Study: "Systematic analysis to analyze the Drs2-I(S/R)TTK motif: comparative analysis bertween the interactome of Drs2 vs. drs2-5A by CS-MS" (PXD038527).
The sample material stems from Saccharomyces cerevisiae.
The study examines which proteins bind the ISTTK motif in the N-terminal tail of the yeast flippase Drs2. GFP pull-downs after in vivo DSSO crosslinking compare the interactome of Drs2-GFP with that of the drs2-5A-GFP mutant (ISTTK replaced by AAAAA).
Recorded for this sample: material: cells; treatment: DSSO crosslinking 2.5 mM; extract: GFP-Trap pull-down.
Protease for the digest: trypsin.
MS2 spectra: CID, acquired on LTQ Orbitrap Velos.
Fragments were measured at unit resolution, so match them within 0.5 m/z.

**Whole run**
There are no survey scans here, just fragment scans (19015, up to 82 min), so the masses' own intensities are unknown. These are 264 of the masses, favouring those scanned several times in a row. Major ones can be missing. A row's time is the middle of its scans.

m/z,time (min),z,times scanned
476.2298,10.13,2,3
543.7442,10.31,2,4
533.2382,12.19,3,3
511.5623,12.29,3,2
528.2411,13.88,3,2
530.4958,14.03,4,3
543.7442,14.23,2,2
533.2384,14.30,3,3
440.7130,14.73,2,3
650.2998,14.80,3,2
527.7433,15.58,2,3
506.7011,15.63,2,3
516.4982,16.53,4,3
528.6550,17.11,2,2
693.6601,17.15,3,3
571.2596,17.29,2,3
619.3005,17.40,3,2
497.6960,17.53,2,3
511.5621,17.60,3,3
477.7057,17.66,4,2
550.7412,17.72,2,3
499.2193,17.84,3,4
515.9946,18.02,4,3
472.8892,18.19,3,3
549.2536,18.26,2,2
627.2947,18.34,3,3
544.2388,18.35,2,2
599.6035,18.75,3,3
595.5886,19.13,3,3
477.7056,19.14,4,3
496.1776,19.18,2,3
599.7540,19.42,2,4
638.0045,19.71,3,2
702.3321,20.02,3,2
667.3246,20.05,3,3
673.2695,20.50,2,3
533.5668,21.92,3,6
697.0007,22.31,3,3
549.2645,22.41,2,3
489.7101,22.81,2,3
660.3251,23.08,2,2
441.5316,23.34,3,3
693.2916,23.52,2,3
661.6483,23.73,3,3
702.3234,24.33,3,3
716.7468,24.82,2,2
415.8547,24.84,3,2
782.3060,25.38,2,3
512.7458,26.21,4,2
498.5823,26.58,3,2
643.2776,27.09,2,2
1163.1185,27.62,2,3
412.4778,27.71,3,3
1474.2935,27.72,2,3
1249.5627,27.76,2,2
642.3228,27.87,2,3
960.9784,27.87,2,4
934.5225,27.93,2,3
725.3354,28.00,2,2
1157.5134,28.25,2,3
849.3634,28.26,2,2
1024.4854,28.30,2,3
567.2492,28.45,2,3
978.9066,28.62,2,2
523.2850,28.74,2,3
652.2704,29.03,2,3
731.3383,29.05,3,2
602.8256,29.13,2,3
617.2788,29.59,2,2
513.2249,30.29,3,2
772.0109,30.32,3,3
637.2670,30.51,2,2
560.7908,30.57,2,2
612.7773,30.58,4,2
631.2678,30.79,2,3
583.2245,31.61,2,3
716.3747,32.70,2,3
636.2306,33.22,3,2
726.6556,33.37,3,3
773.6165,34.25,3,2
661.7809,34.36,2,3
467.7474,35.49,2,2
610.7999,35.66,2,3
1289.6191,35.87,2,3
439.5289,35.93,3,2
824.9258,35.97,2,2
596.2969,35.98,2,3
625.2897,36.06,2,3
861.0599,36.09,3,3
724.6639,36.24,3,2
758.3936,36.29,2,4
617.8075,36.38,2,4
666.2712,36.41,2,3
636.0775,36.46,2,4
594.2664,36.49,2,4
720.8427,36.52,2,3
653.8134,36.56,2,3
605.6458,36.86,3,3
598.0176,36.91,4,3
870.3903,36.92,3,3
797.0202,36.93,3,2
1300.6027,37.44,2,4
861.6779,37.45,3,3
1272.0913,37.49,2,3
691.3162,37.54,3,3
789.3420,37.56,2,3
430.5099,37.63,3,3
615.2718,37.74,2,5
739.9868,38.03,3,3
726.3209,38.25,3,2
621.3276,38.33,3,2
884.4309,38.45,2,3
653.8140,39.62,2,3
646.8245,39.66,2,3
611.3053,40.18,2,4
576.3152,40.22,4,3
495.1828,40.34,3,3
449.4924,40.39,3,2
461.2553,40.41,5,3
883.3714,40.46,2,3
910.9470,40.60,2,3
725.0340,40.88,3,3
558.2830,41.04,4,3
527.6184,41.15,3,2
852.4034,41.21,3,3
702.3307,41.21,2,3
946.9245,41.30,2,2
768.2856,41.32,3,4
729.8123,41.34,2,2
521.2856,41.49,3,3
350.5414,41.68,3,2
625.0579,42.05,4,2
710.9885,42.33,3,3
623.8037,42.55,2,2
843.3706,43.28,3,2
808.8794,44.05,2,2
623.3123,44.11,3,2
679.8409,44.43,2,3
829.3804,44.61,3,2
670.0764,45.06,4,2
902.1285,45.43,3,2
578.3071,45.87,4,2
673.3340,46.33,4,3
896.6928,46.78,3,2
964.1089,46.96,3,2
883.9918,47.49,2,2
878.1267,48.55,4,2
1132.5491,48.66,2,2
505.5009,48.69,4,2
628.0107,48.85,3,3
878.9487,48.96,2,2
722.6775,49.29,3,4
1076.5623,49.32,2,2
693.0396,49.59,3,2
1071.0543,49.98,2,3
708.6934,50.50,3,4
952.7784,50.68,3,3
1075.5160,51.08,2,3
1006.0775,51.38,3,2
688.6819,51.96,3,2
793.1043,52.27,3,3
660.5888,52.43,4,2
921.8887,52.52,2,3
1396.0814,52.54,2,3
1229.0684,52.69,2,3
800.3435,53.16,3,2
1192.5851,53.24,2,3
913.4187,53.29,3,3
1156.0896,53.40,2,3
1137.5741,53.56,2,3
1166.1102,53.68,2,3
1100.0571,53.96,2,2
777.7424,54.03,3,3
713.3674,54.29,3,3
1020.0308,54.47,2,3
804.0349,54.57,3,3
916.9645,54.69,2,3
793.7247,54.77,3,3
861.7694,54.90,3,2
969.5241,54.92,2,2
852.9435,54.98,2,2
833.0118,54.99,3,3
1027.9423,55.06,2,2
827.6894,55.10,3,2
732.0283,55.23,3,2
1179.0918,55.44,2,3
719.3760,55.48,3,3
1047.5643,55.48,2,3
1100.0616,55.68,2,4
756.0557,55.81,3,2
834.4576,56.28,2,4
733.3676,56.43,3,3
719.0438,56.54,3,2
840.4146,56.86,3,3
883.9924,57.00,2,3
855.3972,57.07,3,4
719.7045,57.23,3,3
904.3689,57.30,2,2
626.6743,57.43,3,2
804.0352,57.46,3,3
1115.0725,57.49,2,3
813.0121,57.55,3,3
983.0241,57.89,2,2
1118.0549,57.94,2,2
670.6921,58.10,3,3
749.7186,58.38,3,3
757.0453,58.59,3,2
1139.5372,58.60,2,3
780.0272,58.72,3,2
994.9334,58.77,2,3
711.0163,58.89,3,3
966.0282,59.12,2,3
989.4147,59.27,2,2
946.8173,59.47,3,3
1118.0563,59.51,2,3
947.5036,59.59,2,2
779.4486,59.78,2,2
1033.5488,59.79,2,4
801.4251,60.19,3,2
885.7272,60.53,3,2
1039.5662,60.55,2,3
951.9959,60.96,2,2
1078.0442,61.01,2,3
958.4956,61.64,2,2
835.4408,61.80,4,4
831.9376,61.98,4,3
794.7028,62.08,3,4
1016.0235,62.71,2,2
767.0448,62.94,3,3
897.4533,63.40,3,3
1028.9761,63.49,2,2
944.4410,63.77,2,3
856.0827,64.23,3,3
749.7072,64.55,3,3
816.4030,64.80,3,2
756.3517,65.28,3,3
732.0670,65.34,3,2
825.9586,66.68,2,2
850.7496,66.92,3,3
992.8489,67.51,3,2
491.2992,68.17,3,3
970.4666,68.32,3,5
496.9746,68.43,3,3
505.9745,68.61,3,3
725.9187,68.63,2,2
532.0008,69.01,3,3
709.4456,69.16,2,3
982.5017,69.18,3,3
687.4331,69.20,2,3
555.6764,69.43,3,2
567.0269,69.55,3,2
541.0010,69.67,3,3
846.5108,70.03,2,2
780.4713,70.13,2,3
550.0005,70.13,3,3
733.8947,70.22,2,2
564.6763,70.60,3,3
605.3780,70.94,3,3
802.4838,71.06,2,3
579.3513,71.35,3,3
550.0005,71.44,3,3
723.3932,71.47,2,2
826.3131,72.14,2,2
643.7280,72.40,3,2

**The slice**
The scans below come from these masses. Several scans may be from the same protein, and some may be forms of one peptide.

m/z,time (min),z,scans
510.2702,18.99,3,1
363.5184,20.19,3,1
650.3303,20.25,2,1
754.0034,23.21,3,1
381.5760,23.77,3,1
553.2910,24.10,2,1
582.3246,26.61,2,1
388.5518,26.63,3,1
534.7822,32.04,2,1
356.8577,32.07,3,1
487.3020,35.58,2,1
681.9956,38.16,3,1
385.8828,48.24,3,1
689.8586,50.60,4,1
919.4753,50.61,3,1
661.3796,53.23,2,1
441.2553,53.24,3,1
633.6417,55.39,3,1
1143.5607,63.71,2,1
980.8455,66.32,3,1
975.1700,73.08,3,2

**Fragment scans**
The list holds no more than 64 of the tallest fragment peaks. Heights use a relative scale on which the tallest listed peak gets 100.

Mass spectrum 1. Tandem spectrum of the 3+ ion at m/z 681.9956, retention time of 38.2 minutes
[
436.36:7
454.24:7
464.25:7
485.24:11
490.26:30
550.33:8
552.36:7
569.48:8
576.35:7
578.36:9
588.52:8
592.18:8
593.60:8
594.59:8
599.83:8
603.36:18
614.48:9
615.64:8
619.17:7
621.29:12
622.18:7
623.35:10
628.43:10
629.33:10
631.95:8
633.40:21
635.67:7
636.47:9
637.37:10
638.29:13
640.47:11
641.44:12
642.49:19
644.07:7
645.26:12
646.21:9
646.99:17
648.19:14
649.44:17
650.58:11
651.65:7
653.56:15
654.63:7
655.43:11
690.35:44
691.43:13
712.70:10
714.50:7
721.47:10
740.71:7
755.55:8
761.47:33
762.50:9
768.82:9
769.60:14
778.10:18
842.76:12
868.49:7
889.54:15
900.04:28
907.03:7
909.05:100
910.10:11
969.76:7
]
Putative peptide: KVPN[Deamidated]NWQTGEQASLEEGR
Conf.: 45%
Alternatives: KVPNN[Deamidated]WQTGEQASLEEGR [40%]; KVPNNWQ[Deamidated]TGEQASLEEGR [10%]
From: Protein EMP47 (EMP47, P43555)
Fragment annotation for the leading candidate: 490.26 y4 | 603.36 y5 | 690.35 y6 | 761.47 y7 | 889.54 y8 | 909.05 y16^2+ | 868.49 b7 | 485.24 b8^2+ | 578.36 b10^2+ | 642.49 b11^2+ | 721.47 b13^2+ | 778.10 b14^2+ | 907.03 b16^2+ | 691.43 y6 M+1 | 762.50 y7 M+1

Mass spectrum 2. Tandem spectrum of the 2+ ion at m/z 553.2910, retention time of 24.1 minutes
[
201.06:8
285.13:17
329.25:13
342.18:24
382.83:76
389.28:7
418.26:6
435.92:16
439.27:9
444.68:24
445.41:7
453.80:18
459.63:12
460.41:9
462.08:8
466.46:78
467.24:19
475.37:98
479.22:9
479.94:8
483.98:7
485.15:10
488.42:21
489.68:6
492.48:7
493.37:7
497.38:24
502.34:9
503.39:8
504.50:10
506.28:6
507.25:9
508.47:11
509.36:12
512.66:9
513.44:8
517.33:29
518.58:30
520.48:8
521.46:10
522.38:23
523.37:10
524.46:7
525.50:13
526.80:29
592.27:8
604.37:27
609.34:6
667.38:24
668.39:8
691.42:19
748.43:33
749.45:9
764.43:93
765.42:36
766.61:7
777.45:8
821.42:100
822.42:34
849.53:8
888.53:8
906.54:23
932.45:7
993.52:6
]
Putative peptide: RDGPASFSLR
Conf.: 95%
Alternatives: n/a
From: Structural maintenance of chromosomes protein 6 (SMC6, Q12749)
Fragment annotation: 522.38 y4 | 609.34 y5 | 777.45 y7 | 389.28 y7^2+ | 475.37 y9^2+ | 329.25 b3 | 497.38 b5 | 592.27 y5-NH3 | 932.45 y9-NH3 | 479.22 b5-H2O | 466.46 b9^2+ or y9-H2O^2+ | 523.37 y4 M+1

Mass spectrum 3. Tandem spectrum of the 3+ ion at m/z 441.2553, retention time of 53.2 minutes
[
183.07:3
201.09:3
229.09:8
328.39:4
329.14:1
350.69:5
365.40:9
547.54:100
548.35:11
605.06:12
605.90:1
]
Putative peptide: IDPFISFNLKK
Conf.: 60%
Alternatives: n/a
From: Membrane protein PTM1 (PTM1, P32857), if the peptide is right
Fragment annotation: 547.54 y9^2+ | 365.40 y9^3+ | 605.06 y10^2+ | 229.09 b2 | 328.39 b6-H2O^2+ | 201.09 a2

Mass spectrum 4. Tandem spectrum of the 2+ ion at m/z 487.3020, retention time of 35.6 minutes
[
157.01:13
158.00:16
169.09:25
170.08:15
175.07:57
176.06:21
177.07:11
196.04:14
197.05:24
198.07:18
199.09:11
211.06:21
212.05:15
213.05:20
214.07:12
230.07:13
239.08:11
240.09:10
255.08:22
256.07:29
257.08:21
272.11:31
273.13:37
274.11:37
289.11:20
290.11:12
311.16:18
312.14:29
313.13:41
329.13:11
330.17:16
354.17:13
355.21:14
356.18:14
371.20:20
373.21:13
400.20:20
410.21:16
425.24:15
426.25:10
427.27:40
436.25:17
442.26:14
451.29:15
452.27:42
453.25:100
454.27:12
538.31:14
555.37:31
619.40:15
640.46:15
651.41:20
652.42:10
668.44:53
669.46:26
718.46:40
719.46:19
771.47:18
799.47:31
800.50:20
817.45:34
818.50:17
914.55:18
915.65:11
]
Putative peptide: RVVSLIMR
Conf.: 99%
Alternatives: n/a
From: Protein SSP120 (SSP120, P39931)
Fragment annotation: 175.07 y1 | 619.40 y5 | 718.46 y6 | 817.45 y7 | 256.07 b2 | 355.21 b3 | 442.26 b4 | 555.37 b5 | 668.44 b6 | 799.47 b7 | 289.11 y2-NH3 | 239.08 b2-NH3 | 425.24 b4-NH3 | 538.31 b5-NH3 | 651.41 b6-NH3 | 652.42 b6-NH3 M+1 | 669.46 b6 M+1 | 719.46 y6 M+1 | 818.50 y7 M+1

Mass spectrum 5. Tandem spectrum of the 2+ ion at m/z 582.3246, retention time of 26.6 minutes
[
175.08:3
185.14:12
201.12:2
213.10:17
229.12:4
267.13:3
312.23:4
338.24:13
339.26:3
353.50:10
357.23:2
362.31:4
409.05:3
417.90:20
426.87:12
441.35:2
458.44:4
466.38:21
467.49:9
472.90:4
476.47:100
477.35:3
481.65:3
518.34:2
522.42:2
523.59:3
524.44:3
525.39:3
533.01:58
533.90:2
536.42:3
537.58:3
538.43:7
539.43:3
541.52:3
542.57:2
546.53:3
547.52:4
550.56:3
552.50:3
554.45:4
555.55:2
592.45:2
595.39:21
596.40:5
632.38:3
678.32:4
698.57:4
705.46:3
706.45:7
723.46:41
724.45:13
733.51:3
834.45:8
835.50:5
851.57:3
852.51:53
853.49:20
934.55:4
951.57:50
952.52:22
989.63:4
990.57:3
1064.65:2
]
Putative peptide: VLVEQEKYR
Conf.: 99%
Alternatives: n/a
From: Protein EMP47 (EMP47, P43555)
Fragment annotation: 175.08 y1 | 338.24 y2 | 466.38 y3 | 595.39 y4 | 723.46 y5 | 362.31 y5^2+ | 852.51 y6 | 426.87 y6^2+ | 951.57 y7 | 476.47 y7^2+ | 1064.65 y8 | 533.01 y8^2+ | 213.10 b2 | 312.23 b3 | 441.35 b4 | 698.57 b6 | 989.63 b8 | 705.46 y5-H2O | 706.45 y5-NH3 | 353.50 y5-H2O^2+ | 834.45 y6-H2O | 417.90 y6-H2O^2+ | 934.55 y7-NH3 | 185.14 a2 | 467.49 y3 M+1 | 596.40 y4 M+1 | 724.45 y5 M+1 | 853.49 y6 M+1 | 952.52 y7 M+1 | 990.57 b8 M+1

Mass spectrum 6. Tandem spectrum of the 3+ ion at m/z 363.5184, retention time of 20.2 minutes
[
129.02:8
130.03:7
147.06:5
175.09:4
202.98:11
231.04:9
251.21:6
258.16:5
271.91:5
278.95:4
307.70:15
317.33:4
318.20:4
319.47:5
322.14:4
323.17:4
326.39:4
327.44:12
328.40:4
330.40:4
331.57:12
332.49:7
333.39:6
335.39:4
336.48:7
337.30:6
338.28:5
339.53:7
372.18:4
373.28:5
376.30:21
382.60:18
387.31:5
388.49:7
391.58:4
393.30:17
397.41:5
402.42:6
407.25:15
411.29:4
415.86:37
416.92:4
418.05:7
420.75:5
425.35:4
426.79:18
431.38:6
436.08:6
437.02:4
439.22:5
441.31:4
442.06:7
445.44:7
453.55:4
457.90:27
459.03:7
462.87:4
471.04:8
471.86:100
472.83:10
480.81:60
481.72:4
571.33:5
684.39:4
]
Putative peptide: M[Oxidation]KTPPNQEK
Conf.: 90%
Alternatives: n/a
From: Uncharacterized protein YDR215C (YDR215C, Q12240)
Fragment annotation: 147.06 y1 | 202.98 y3^2+ | 571.33 b5 | 407.25 y7^2+ or b7^2+

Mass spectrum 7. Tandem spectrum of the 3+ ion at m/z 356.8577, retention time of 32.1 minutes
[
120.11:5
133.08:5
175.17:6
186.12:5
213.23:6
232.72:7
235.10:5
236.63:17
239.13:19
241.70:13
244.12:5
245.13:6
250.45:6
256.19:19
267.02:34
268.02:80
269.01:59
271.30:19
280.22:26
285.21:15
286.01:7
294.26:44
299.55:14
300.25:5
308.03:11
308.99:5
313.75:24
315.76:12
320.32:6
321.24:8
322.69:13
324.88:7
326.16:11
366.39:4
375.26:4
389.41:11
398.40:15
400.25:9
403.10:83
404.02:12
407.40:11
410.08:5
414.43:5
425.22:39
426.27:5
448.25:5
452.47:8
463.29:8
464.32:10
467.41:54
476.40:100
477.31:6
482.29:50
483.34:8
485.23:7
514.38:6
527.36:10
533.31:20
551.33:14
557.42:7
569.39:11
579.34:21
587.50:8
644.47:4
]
Putative peptide: VRFPSGSYR
Conf.: 99%
Alternatives: n/a
From: Protein EMP47 (EMP47, P43555)
Fragment annotation: 175.17 y1 | 425.22 y3 | 482.29 y4 | 407.40 y7^2+ | 485.23 y8^2+ | 256.19 b2 | 403.10 b3 | 587.50 b5 | 294.26 b5^2+ | 644.47 b6 | 322.69 b6^2+ | 366.39 b7^2+ | 321.24 y2-NH3 | 239.13 b2-NH3 | 313.75 b6-H2O^2+ | 375.26 a3 | 241.70 y4^2+ or b4-H2O^2+ | 285.21 y5^2+ or b5-H2O^2+ | 569.39 y5 or b5-H2O | 120.11 F immonium | 404.02 b3 M+1 | 426.27 y3 M+1 | 483.34 y4 M+1

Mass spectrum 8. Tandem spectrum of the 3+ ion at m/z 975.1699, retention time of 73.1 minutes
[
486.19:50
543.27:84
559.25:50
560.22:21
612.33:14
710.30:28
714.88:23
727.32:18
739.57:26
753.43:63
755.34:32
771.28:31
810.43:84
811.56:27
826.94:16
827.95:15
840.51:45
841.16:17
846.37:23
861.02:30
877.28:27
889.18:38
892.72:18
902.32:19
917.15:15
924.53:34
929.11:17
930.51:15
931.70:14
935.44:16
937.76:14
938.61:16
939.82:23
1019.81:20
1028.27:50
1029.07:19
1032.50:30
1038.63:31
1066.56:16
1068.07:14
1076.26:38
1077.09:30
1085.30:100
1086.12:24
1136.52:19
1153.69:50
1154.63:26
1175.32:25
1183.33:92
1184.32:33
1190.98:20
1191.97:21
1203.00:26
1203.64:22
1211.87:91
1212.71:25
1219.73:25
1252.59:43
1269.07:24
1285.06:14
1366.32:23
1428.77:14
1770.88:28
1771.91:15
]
Putative peptide: [Gln->pyro-Glu]-QLYNGPVNYDGLQLLVDNNGPLGPTLR
Conf.: 99%
Alternatives: n/a
From: Protein EMP47 (EMP47, P43555)
Fragment annotation: 486.19 y4 | 543.27 y5 | 753.43 y7 | 810.43 y8 | 924.53 y9 | 1038.63 y10 | 1153.69 y11 | 1252.59 y12 | 889.18 y17^2+ | 1028.27 y19^2+ | 1085.30 y20^2+ | 1183.33 y22^2+ | 1211.87 y23^2+ | 1269.07 y24^2+ | 559.25 b5 | 755.34 b7 | 1032.50 b9 | 1770.88 b16 | 1190.98 b22^2+ | 1219.73 b23^2+ | 1136.52 y11-NH3 | 1366.32 b26-H2O^2+ | 727.32 a7 | 560.22 b5 M+1 | 811.56 y8 M+1 | 1154.63 y11 M+1 | 1771.91 b16 M+1

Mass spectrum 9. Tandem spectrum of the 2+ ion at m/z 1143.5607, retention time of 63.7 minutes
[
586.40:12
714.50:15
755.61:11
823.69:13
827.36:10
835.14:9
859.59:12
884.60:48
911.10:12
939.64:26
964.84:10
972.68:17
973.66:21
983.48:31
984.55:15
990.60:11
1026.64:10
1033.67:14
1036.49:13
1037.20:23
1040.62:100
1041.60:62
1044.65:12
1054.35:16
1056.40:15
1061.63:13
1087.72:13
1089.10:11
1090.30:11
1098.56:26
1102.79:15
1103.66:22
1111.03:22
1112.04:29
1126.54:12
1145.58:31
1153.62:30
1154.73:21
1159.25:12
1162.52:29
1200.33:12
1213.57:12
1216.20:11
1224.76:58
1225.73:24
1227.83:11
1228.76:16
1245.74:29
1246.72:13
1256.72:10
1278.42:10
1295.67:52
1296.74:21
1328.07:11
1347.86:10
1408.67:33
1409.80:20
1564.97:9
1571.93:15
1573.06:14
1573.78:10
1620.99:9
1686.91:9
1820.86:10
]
Putative peptide: VNQGSLDYLAALGVYQEDMAK picked at isotope +1
Conf.: 99%
Alternatives: n/a
From: Chitin synthase 2 (CHS2, P14180)
Fragment annotation: 884.60 y7 | 983.48 y8 | 1040.62 y9 | 1153.62 y10 | 1224.76 y11 | 1295.67 y12 | 1408.67 y13 | 1571.93 y14 | 1686.91 y15 | 1036.49 y19^2+ | 714.50 b7 | 990.60 b9 | 1061.63 b10 | 1245.74 b12 | 1564.97 b15 | 859.59 b8-H2O | 973.66 b9-NH3 | 1044.65 b10-NH3 | 1227.83 b12-H2O | 1228.76 b12-NH3 | 972.68 b9-H2O or y18^2+ | 984.55 y8 M+1 | 1041.60 y9 M+1 | 1154.73 y10 M+1 | 1225.73 y11 M+1 | 1246.72 b12 M+1 | 1296.74 y12 M+1 | 1409.80 y13 M+1 | 1573.06 y14 M+1

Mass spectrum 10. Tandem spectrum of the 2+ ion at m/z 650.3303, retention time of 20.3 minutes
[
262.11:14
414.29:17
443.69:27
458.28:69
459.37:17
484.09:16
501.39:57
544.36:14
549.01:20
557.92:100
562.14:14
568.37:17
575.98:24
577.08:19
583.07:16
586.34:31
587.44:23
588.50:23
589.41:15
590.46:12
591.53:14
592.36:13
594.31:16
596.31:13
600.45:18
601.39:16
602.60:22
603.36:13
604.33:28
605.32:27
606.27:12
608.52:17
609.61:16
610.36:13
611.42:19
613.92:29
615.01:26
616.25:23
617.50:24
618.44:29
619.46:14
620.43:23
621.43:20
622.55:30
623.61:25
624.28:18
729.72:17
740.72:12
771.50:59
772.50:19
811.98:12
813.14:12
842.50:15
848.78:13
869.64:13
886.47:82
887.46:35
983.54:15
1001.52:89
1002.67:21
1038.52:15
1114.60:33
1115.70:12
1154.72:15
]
Putative peptide: GQLN[Deamidated]DGQKPVDK
Conf.: 99%
Alternatives: n/a
From: Protein EMP47 (EMP47, P43555)
Fragment annotation: 262.11 y2 | 458.28 y4 | 586.34 y5 | 771.50 y7 | 886.47 y8 | 1001.52 y9 | 501.39 y9^2+ | 1114.60 y10 | 557.92 y10^2+ | 414.29 b4 | 842.50 b8 | 1038.52 b10 | 983.54 y9-H2O | 459.37 y4 M+1 | 772.50 y7 M+1 | 887.46 y8 M+1 | 1002.67 y9 M+1 | 1115.70 y10 M+1

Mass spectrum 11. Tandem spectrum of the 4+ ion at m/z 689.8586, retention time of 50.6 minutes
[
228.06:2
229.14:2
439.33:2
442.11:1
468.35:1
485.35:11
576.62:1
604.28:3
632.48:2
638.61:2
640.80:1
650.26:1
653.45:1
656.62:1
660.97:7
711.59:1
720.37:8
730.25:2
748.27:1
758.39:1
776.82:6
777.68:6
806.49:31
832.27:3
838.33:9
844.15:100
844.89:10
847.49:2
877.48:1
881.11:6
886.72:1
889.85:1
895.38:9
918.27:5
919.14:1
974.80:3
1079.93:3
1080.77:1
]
Putative peptide: VQLSGNPILGDGKSDNQNHALIFYR
Conf.: 99%
Alternatives: n/a
From: 1,3-beta-glucan synthase component FKS1 (FKS1, P38631) (or a close relative)
Fragment annotation: 638.61 y10^2+ | 832.27 y14^2+ | 918.27 y16^2+ | 974.80 y17^2+ | 806.49 y22^3+ | 844.15 y23^3+ | 730.25 y12-H2O^2+ | 485.35 y3 or b5 | 720.37 y19^3+ or b21^3+

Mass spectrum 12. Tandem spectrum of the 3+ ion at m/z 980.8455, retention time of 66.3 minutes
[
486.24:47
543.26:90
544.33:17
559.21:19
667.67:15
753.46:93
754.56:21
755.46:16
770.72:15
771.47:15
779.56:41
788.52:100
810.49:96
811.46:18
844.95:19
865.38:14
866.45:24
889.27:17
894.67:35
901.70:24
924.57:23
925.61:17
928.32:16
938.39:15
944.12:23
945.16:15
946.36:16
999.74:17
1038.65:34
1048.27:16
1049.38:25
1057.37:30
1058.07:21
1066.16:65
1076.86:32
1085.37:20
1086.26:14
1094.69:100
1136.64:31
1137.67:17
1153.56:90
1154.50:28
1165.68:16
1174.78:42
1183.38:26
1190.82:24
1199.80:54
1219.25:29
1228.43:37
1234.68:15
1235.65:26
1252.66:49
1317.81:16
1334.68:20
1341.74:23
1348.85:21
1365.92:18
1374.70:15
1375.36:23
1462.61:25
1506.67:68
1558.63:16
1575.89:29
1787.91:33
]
Against scan 8, the neutral mass is about 17.03 Da heavier. The peaks in common include that scan's y7, y8, y9, y10, y11, y12, y17^2+ and y22^2+. Moved by the same mass, divided by the ion's charge: scan 8's b9 to 1049.38, b16 to 1787.91, b22^2+ to 1199.80, b23^2+ to 1228.43.
Putative peptide: QLYNGPVNYDGLQLLVDNNGPLGPTLR
Conf.: 99%
Alternatives: n/a
From: Protein EMP47 (EMP47, P43555)
Fragment annotation: 486.24 y4 | 543.26 y5 | 753.46 y7 | 810.49 y8 | 924.57 y9 | 1038.65 y10 | 1153.56 y11 | 1252.66 y12 | 889.27 y17^2+ | 946.36 y18^2+ | 1183.38 y22^2+ | 1049.38 b9 | 1334.68 b12 | 1462.61 b13 | 1575.89 b14 | 788.52 b14^2+ | 844.95 b15^2+ | 1787.91 b16 | 894.67 b16^2+ | 1066.16 b19^2+ | 1094.69 b20^2+ | 1199.80 b22^2+ | 1228.43 b23^2+ | 1234.68 y12-H2O | 1235.65 y12-NH3 | 559.21 b5-NH3 | 779.56 b14-H2O^2+ | 1190.82 b22-H2O^2+ | 1219.25 b23-H2O^2+ | 1374.70 b26-H2O^2+ | 544.33 y5 M+1 | 754.56 y7 M+1 | 811.46 y8 M+1 | 925.61 y9 M+1 | 1154.50 y11 M+1

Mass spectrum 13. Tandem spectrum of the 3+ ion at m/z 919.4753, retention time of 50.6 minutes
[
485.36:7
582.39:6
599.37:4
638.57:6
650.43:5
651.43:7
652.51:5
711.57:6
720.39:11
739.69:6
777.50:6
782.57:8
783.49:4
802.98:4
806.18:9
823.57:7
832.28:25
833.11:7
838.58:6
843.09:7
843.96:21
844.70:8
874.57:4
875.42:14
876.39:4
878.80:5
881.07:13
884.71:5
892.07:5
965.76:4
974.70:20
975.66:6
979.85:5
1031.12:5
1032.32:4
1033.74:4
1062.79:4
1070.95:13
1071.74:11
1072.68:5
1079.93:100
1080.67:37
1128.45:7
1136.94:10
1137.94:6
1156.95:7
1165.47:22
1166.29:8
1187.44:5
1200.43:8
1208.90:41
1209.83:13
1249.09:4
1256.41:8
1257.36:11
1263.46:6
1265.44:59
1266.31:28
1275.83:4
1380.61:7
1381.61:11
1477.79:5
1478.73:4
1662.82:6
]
The same neutral mass as scan 11, at another charge and at about the same time. Recurring here: scan 11's y10^2+, y14^2+, y17^2+, y22^3+ and y23^3+.
Putative peptide: VQLSGNPILGDGKSDNQNHALIFYR
Conf.: 99%
Alternatives: n/a
From: 1,3-beta-glucan synthase component FKS1 (FKS1, P38631) (or a close relative)
Fragment annotation: 711.57 y5 | 782.57 y6 | 1033.74 y8 | 1275.83 y10 | 638.57 y10^2+ | 1477.79 y12 | 739.69 y12^2+ | 1662.82 y14 | 832.28 y14^2+ | 974.70 y17^2+ | 1031.12 y18^2+ | 1079.93 y19^2+ | 720.39 y19^3+ | 1165.47 y21^2+ | 1208.90 y22^2+ | 806.18 y22^3+ | 1265.44 y23^2+ | 843.96 y23^3+ | 599.37 b6 | 1256.41 y23-H2O^2+ | 582.39 b6-NH3 | 1136.94 y20^2+ or b22^2+ | 783.49 y6 M+1 | 1478.73 y12 M+1

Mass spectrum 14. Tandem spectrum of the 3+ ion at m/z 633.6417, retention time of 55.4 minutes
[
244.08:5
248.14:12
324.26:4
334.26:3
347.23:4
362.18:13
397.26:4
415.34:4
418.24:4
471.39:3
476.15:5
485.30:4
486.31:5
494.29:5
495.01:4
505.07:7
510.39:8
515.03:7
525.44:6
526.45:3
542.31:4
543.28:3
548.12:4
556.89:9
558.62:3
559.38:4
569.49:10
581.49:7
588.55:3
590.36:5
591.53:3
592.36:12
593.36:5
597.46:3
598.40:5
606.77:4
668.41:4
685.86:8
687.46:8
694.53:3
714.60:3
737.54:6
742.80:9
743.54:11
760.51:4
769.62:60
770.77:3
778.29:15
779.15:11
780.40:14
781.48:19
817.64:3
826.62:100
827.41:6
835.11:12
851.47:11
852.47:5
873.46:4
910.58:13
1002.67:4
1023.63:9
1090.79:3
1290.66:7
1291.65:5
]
Putative peptide: [Gln->pyro-Glu]-QLHPVEWEC[Carbamidomethyl]FVKDTK
Conf.: 99%
Alternatives: n/a
From: 1,3-beta-glucan synthase component FKS1 (FKS1, P38631)
Fragment annotation: 248.14 y2 | 590.36 y5 | 737.54 y6 | 606.77 y9^2+ | 769.62 y12^2+ | 362.18 b3 | 687.46 b6 | 873.46 b7 | 1002.67 b8 | 826.62 b13^2+ | 334.26 a3

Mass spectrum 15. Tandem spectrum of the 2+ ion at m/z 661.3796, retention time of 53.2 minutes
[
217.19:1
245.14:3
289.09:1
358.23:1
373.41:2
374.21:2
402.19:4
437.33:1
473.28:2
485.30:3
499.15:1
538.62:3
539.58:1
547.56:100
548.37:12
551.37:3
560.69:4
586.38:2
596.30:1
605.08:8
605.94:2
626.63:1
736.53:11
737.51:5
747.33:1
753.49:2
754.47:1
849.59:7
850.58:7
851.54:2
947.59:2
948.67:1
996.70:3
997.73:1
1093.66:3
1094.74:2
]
Putative peptide: IDPFISFNLKK
Conf.: 99%
Alternatives: n/a
From: Membrane protein PTM1 (PTM1, P32857)
Fragment annotation: 736.53 y6 | 849.59 y7 | 996.70 y8 | 1093.66 y9 | 547.56 y9^2+ | 605.08 y10^2+ | 473.28 b4 | 586.38 b5 | 485.30 y4-NH3 | 737.51 y6 M+1 | 997.73 y8 M+1 | 1094.74 y9 M+1

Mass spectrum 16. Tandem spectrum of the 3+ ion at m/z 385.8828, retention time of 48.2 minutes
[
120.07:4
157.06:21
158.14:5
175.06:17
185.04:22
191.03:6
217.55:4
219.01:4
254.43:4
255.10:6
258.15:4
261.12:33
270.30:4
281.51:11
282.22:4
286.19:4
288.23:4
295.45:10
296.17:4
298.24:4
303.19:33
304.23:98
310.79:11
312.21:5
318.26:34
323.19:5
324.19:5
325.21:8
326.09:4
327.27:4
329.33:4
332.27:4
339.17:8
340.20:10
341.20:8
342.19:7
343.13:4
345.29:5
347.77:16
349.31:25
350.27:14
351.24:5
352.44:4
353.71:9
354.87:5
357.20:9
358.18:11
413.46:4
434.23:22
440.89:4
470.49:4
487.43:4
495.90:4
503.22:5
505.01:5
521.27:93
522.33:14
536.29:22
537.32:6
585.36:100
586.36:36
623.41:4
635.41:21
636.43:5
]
Putative peptide: FKFLVSMQR
Conf.: 99%
Alternatives: n/a
From: 1,3-beta-glucan synthase component FKS1 (FKS1, P38631) (or a close relative)
Fragment annotation: 175.06 y1 | 303.19 y2 | 434.23 y3 | 521.27 y4 | 261.12 y4^2+ | 310.79 y5^2+ | 440.89 y7^2+ | 536.29 b4 | 635.41 b5 | 318.26 b5^2+ | 157.06 y1-H2O | 286.19 y2-NH3 | 358.18 y6-H2O^2+ | 258.15 b2-H2O | 522.33 y4 M+1 | 537.32 b4 M+1 | 636.43 b5 M+1

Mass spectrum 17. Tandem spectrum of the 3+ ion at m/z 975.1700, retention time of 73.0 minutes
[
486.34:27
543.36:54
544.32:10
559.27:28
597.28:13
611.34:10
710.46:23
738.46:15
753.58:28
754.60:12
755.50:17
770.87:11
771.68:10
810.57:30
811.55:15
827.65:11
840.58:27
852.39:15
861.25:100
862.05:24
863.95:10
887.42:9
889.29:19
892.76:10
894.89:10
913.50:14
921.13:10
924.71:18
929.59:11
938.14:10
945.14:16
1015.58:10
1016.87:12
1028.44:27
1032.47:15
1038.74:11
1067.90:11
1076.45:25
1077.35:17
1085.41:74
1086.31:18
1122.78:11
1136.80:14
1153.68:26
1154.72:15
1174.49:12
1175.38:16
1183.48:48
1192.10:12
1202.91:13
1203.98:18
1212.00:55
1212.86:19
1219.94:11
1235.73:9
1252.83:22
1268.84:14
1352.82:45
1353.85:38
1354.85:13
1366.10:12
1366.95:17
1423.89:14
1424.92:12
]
Same precursor as scan 8 and at about the same time. The peaks in common include scan 8's y11, y12, y17^2+, y19^2+, y20^2+, y22^2+, y23^2+ and y24^2+.
Putative peptide: [Gln->pyro-Glu]-QLYNGPVNYDGLQLLVDNNGPLGPTLR
Conf.: 99%
Alternatives: n/a
From: Protein EMP47 (EMP47, P43555)
Fragment annotation: 486.34 y4 | 543.36 y5 | 753.58 y7 | 810.57 y8 | 924.71 y9 | 1038.74 y10 | 1153.68 y11 | 1252.83 y12 | 889.29 y17^2+ | 1028.44 y19^2+ | 1085.41 y20^2+ | 1183.48 y22^2+ | 1212.00 y23^2+ | 1268.84 y24^2+ | 559.27 b5 | 755.50 b7 | 1032.47 b9 | 1219.94 b23^2+ | 1235.73 y12-NH3 | 738.46 b7-NH3 | 1015.58 b9-NH3 | 827.65 b15-H2O^2+ | 544.32 y5 M+1 | 754.60 y7 M+1 | 811.55 y8 M+1 | 1154.72 y11 M+1

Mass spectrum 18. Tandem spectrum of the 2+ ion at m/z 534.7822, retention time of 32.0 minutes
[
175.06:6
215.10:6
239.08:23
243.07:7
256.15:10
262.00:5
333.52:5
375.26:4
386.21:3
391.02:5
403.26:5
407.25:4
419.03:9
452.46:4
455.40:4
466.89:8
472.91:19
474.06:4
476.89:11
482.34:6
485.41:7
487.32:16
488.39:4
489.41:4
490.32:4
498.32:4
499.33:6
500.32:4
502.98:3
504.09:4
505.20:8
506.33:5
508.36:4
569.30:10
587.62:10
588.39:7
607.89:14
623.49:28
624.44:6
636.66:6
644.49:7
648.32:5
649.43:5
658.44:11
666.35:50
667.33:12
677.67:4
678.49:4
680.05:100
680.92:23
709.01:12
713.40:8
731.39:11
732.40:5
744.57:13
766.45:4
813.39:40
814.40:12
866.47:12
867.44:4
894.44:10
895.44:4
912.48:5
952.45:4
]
The same neutral mass as scan 7, at another charge and at about the same time. Shared peaks include scan 7's b2, b3, b6 and y1.
Putative peptide: VRFPSGSYR
Conf.: 99%
Alternatives: n/a
From: Protein EMP47 (EMP47, P43555)
Fragment annotation: 175.06 y1 | 569.30 y5 | 666.35 y6 | 813.39 y7 | 256.15 b2 | 403.26 b3 | 500.32 b4 | 644.49 b6 | 731.39 b7 | 894.44 b8 | 648.32 y6-H2O | 952.45 y8-NH3 | 239.08 b2-NH3 | 386.21 b3-NH3 | 713.40 b7-H2O | 375.26 a3 | 866.47 a8 | 667.33 y6 M+1 | 732.40 b7 M+1 | 814.40 y7 M+1 | 895.44 b8 M+1

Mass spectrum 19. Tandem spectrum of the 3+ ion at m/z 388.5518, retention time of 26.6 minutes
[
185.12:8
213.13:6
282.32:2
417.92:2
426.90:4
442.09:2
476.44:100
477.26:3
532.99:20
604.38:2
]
Same neutral mass as scan 5, at another charge and at about the same time. Recurring here: that scan's b2, y6^2+, y7^2+ and y8^2+.
Putative peptide: VLVEQEKYR
Conf.: 90%
Alternatives: n/a
From: Protein EMP47 (EMP47, P43555)
Fragment annotation: 426.90 y6^2+ | 476.44 y7^2+ | 532.99 y8^2+ | 213.13 b2 | 185.12 a2

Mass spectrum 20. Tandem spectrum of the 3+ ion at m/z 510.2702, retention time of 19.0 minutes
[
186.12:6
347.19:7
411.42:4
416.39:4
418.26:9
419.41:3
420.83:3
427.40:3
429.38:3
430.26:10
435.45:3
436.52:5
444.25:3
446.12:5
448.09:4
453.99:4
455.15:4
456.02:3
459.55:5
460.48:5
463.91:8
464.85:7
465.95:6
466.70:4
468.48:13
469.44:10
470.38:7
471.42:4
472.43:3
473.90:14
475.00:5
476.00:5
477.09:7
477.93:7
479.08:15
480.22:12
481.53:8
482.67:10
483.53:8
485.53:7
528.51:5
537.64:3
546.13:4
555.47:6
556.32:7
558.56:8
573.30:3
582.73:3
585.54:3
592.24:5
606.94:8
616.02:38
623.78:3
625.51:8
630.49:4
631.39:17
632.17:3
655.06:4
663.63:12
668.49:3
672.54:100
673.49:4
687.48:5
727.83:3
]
Relative to scan 10, the neutral mass is about 229.14 Da heavier. Moved by the same mass, divided by the ion's charge: that scan's y4 to 687.48 (y6 here), y9^2+ to 616.02 (y11^2+ here), y10^2+ to 672.54 (y12^2+ here).
Putative peptide: GQLN[Deamidated]DGQKPVDKTK
Conf.: 55%
Alternatives: GQLNDGQ[Deamidated]KPVDKTK [30%]
From: Protein EMP47 (EMP47, P43555)
Fragment annotation for the leading candidate: 687.48 y6 | 558.56 y10^2+ | 616.02 y11^2+ | 672.54 y12^2+ | 186.12 b2 | 606.94 y11-H2O^2+ | 663.63 y12-H2O^2+

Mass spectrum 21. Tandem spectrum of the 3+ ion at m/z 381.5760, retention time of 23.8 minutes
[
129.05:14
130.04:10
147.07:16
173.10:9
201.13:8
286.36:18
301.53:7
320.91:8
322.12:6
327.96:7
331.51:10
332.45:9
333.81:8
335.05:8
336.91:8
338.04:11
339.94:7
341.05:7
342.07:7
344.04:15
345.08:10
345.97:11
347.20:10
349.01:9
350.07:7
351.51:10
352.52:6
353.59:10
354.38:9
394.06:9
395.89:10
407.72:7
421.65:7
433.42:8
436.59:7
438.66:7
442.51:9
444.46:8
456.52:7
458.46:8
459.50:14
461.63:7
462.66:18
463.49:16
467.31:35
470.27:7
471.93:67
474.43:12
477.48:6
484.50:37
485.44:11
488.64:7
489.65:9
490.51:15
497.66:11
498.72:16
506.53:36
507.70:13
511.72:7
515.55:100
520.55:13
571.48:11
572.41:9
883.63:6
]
Putative peptide: LSKDKPTLIK
Conf.: 85%
Alternatives: LSKDKPTIIK [10%]
From: Transketolase 1 (TKL1, P23254) (or a close relative)
Fragment annotation for the leading candidate: 147.07 y1 | 474.43 y4 | 571.48 y5 | 286.36 y5^2+ | 407.72 y7^2+ | 471.93 y8^2+ | 515.55 y9^2+ | 201.13 b2 | 444.46 b4 | 883.63 b8 | 442.51 b8^2+ | 456.52 y4-H2O | 506.53 y9-H2O^2+ | 433.42 b8-H2O^2+ | 173.10 a2

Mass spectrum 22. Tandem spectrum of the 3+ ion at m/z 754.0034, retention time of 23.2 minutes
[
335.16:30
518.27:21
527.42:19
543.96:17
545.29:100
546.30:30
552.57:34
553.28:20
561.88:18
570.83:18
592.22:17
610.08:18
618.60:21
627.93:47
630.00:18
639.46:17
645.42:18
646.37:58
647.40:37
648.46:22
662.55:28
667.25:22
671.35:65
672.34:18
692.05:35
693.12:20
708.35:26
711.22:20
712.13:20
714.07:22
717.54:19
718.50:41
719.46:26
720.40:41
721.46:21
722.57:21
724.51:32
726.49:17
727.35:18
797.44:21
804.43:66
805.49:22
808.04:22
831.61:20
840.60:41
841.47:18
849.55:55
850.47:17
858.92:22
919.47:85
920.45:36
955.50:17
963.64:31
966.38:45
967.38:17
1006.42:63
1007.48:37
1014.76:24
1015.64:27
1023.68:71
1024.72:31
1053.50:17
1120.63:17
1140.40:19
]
Putative peptide: AEGSHANSPDSSNSN[Deamidated]GTTPISTK
Conf.: 95%
Alternatives: n/a
From: High-affinity glutamine permease (GNP1, P48813)
Fragment annotation: 335.16 y3 | 545.29 y5 | 646.37 y6 | 804.43 y8 | 919.47 y9 | 1006.42 y10 | 1120.63 y11 | 797.44 y16^2+ | 553.28 b6 | 667.25 b7 | 966.38 b10 | 1053.50 b11 | 527.42 b11^2+ | 1140.40 b12 | 570.83 b12^2+ | 627.93 b13^2+ | 671.35 b14^2+ | 808.04 b17^2+ | 963.64 b20^2+ | 518.27 b11-H2O^2+ | 561.88 b12-H2O^2+ | 546.30 y5 M+1 | 805.49 y8 M+1 | 920.45 y9 M+1 | 967.38 b10 M+1 | 1007.48 y10 M+1

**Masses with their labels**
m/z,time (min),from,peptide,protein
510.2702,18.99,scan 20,GQLN[Deamidated]DGQKPVDKTK (site uncertain),EMP47
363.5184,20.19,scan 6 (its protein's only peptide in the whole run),M[Oxidation]KTPPNQEK,YDR215C (rests on one peptide)
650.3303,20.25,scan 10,GQLN[Deamidated]DGQKPVDK,EMP47
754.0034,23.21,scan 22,AEGSHANSPDSSNSN[Deamidated]GTTPISTK,GNP1
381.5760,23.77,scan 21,LSKDKPTLIK,TKL1 (or a close relative)
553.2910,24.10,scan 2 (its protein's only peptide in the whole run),RDGPASFSLR,SMC6 (rests on one peptide)
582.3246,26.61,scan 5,VLVEQEKYR,EMP47
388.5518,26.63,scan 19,VLVEQEKYR,EMP47
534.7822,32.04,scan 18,VRFPSGSYR,EMP47
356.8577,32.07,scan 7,VRFPSGSYR,EMP47
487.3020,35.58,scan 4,RVVSLIMR,SSP120
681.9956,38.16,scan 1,KVPN[Deamidated]NWQTGEQASLEEGR (site uncertain),EMP47
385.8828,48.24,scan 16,FKFLVSMQR,FKS1 (or a close relative)
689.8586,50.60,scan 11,VQLSGNPILGDGKSDNQNHALIFYR,FKS1 (or a close relative)
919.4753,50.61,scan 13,VQLSGNPILGDGKSDNQNHALIFYR,FKS1 (or a close relative)
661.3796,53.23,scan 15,IDPFISFNLKK,PTM1
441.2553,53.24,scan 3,IDPFISFNLKK (uncertain),"PTM1, if the peptide is right"
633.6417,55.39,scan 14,[Gln->pyro-Glu]-QLHPVEWEC[Carbamidomethyl]FVKDTK,FKS1
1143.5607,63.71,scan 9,VNQGSLDYLAALGVYQEDMAK picked at isotope +1,CHS2
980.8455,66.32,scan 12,QLYNGPVNYDGLQLLVDNNGPLGPTLR,EMP47
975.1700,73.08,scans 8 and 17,[Gln->pyro-Glu]-QLYNGPVNYDGLQLLVDNNGPLGPTLR,EMP47

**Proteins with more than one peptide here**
- Scans 1, 5, 7, 8, 10, 12, 17, 18, 19 and 20: 6 peptides of Protein EMP47 (EMP47, P43555). These scans cover residues 54-71, 130-170, 219-227 and 386-394 of its 445 residues.
- Scans 11, 13, 14 and 16: 3 peptides of 1,3-beta-glucan synthase component FKS1 (FKS1, P38631). These scans cover residues 878-892, 998-1006 and 1070-1094 of its 1876 residues. 2 of the peptides could also come from a close relative.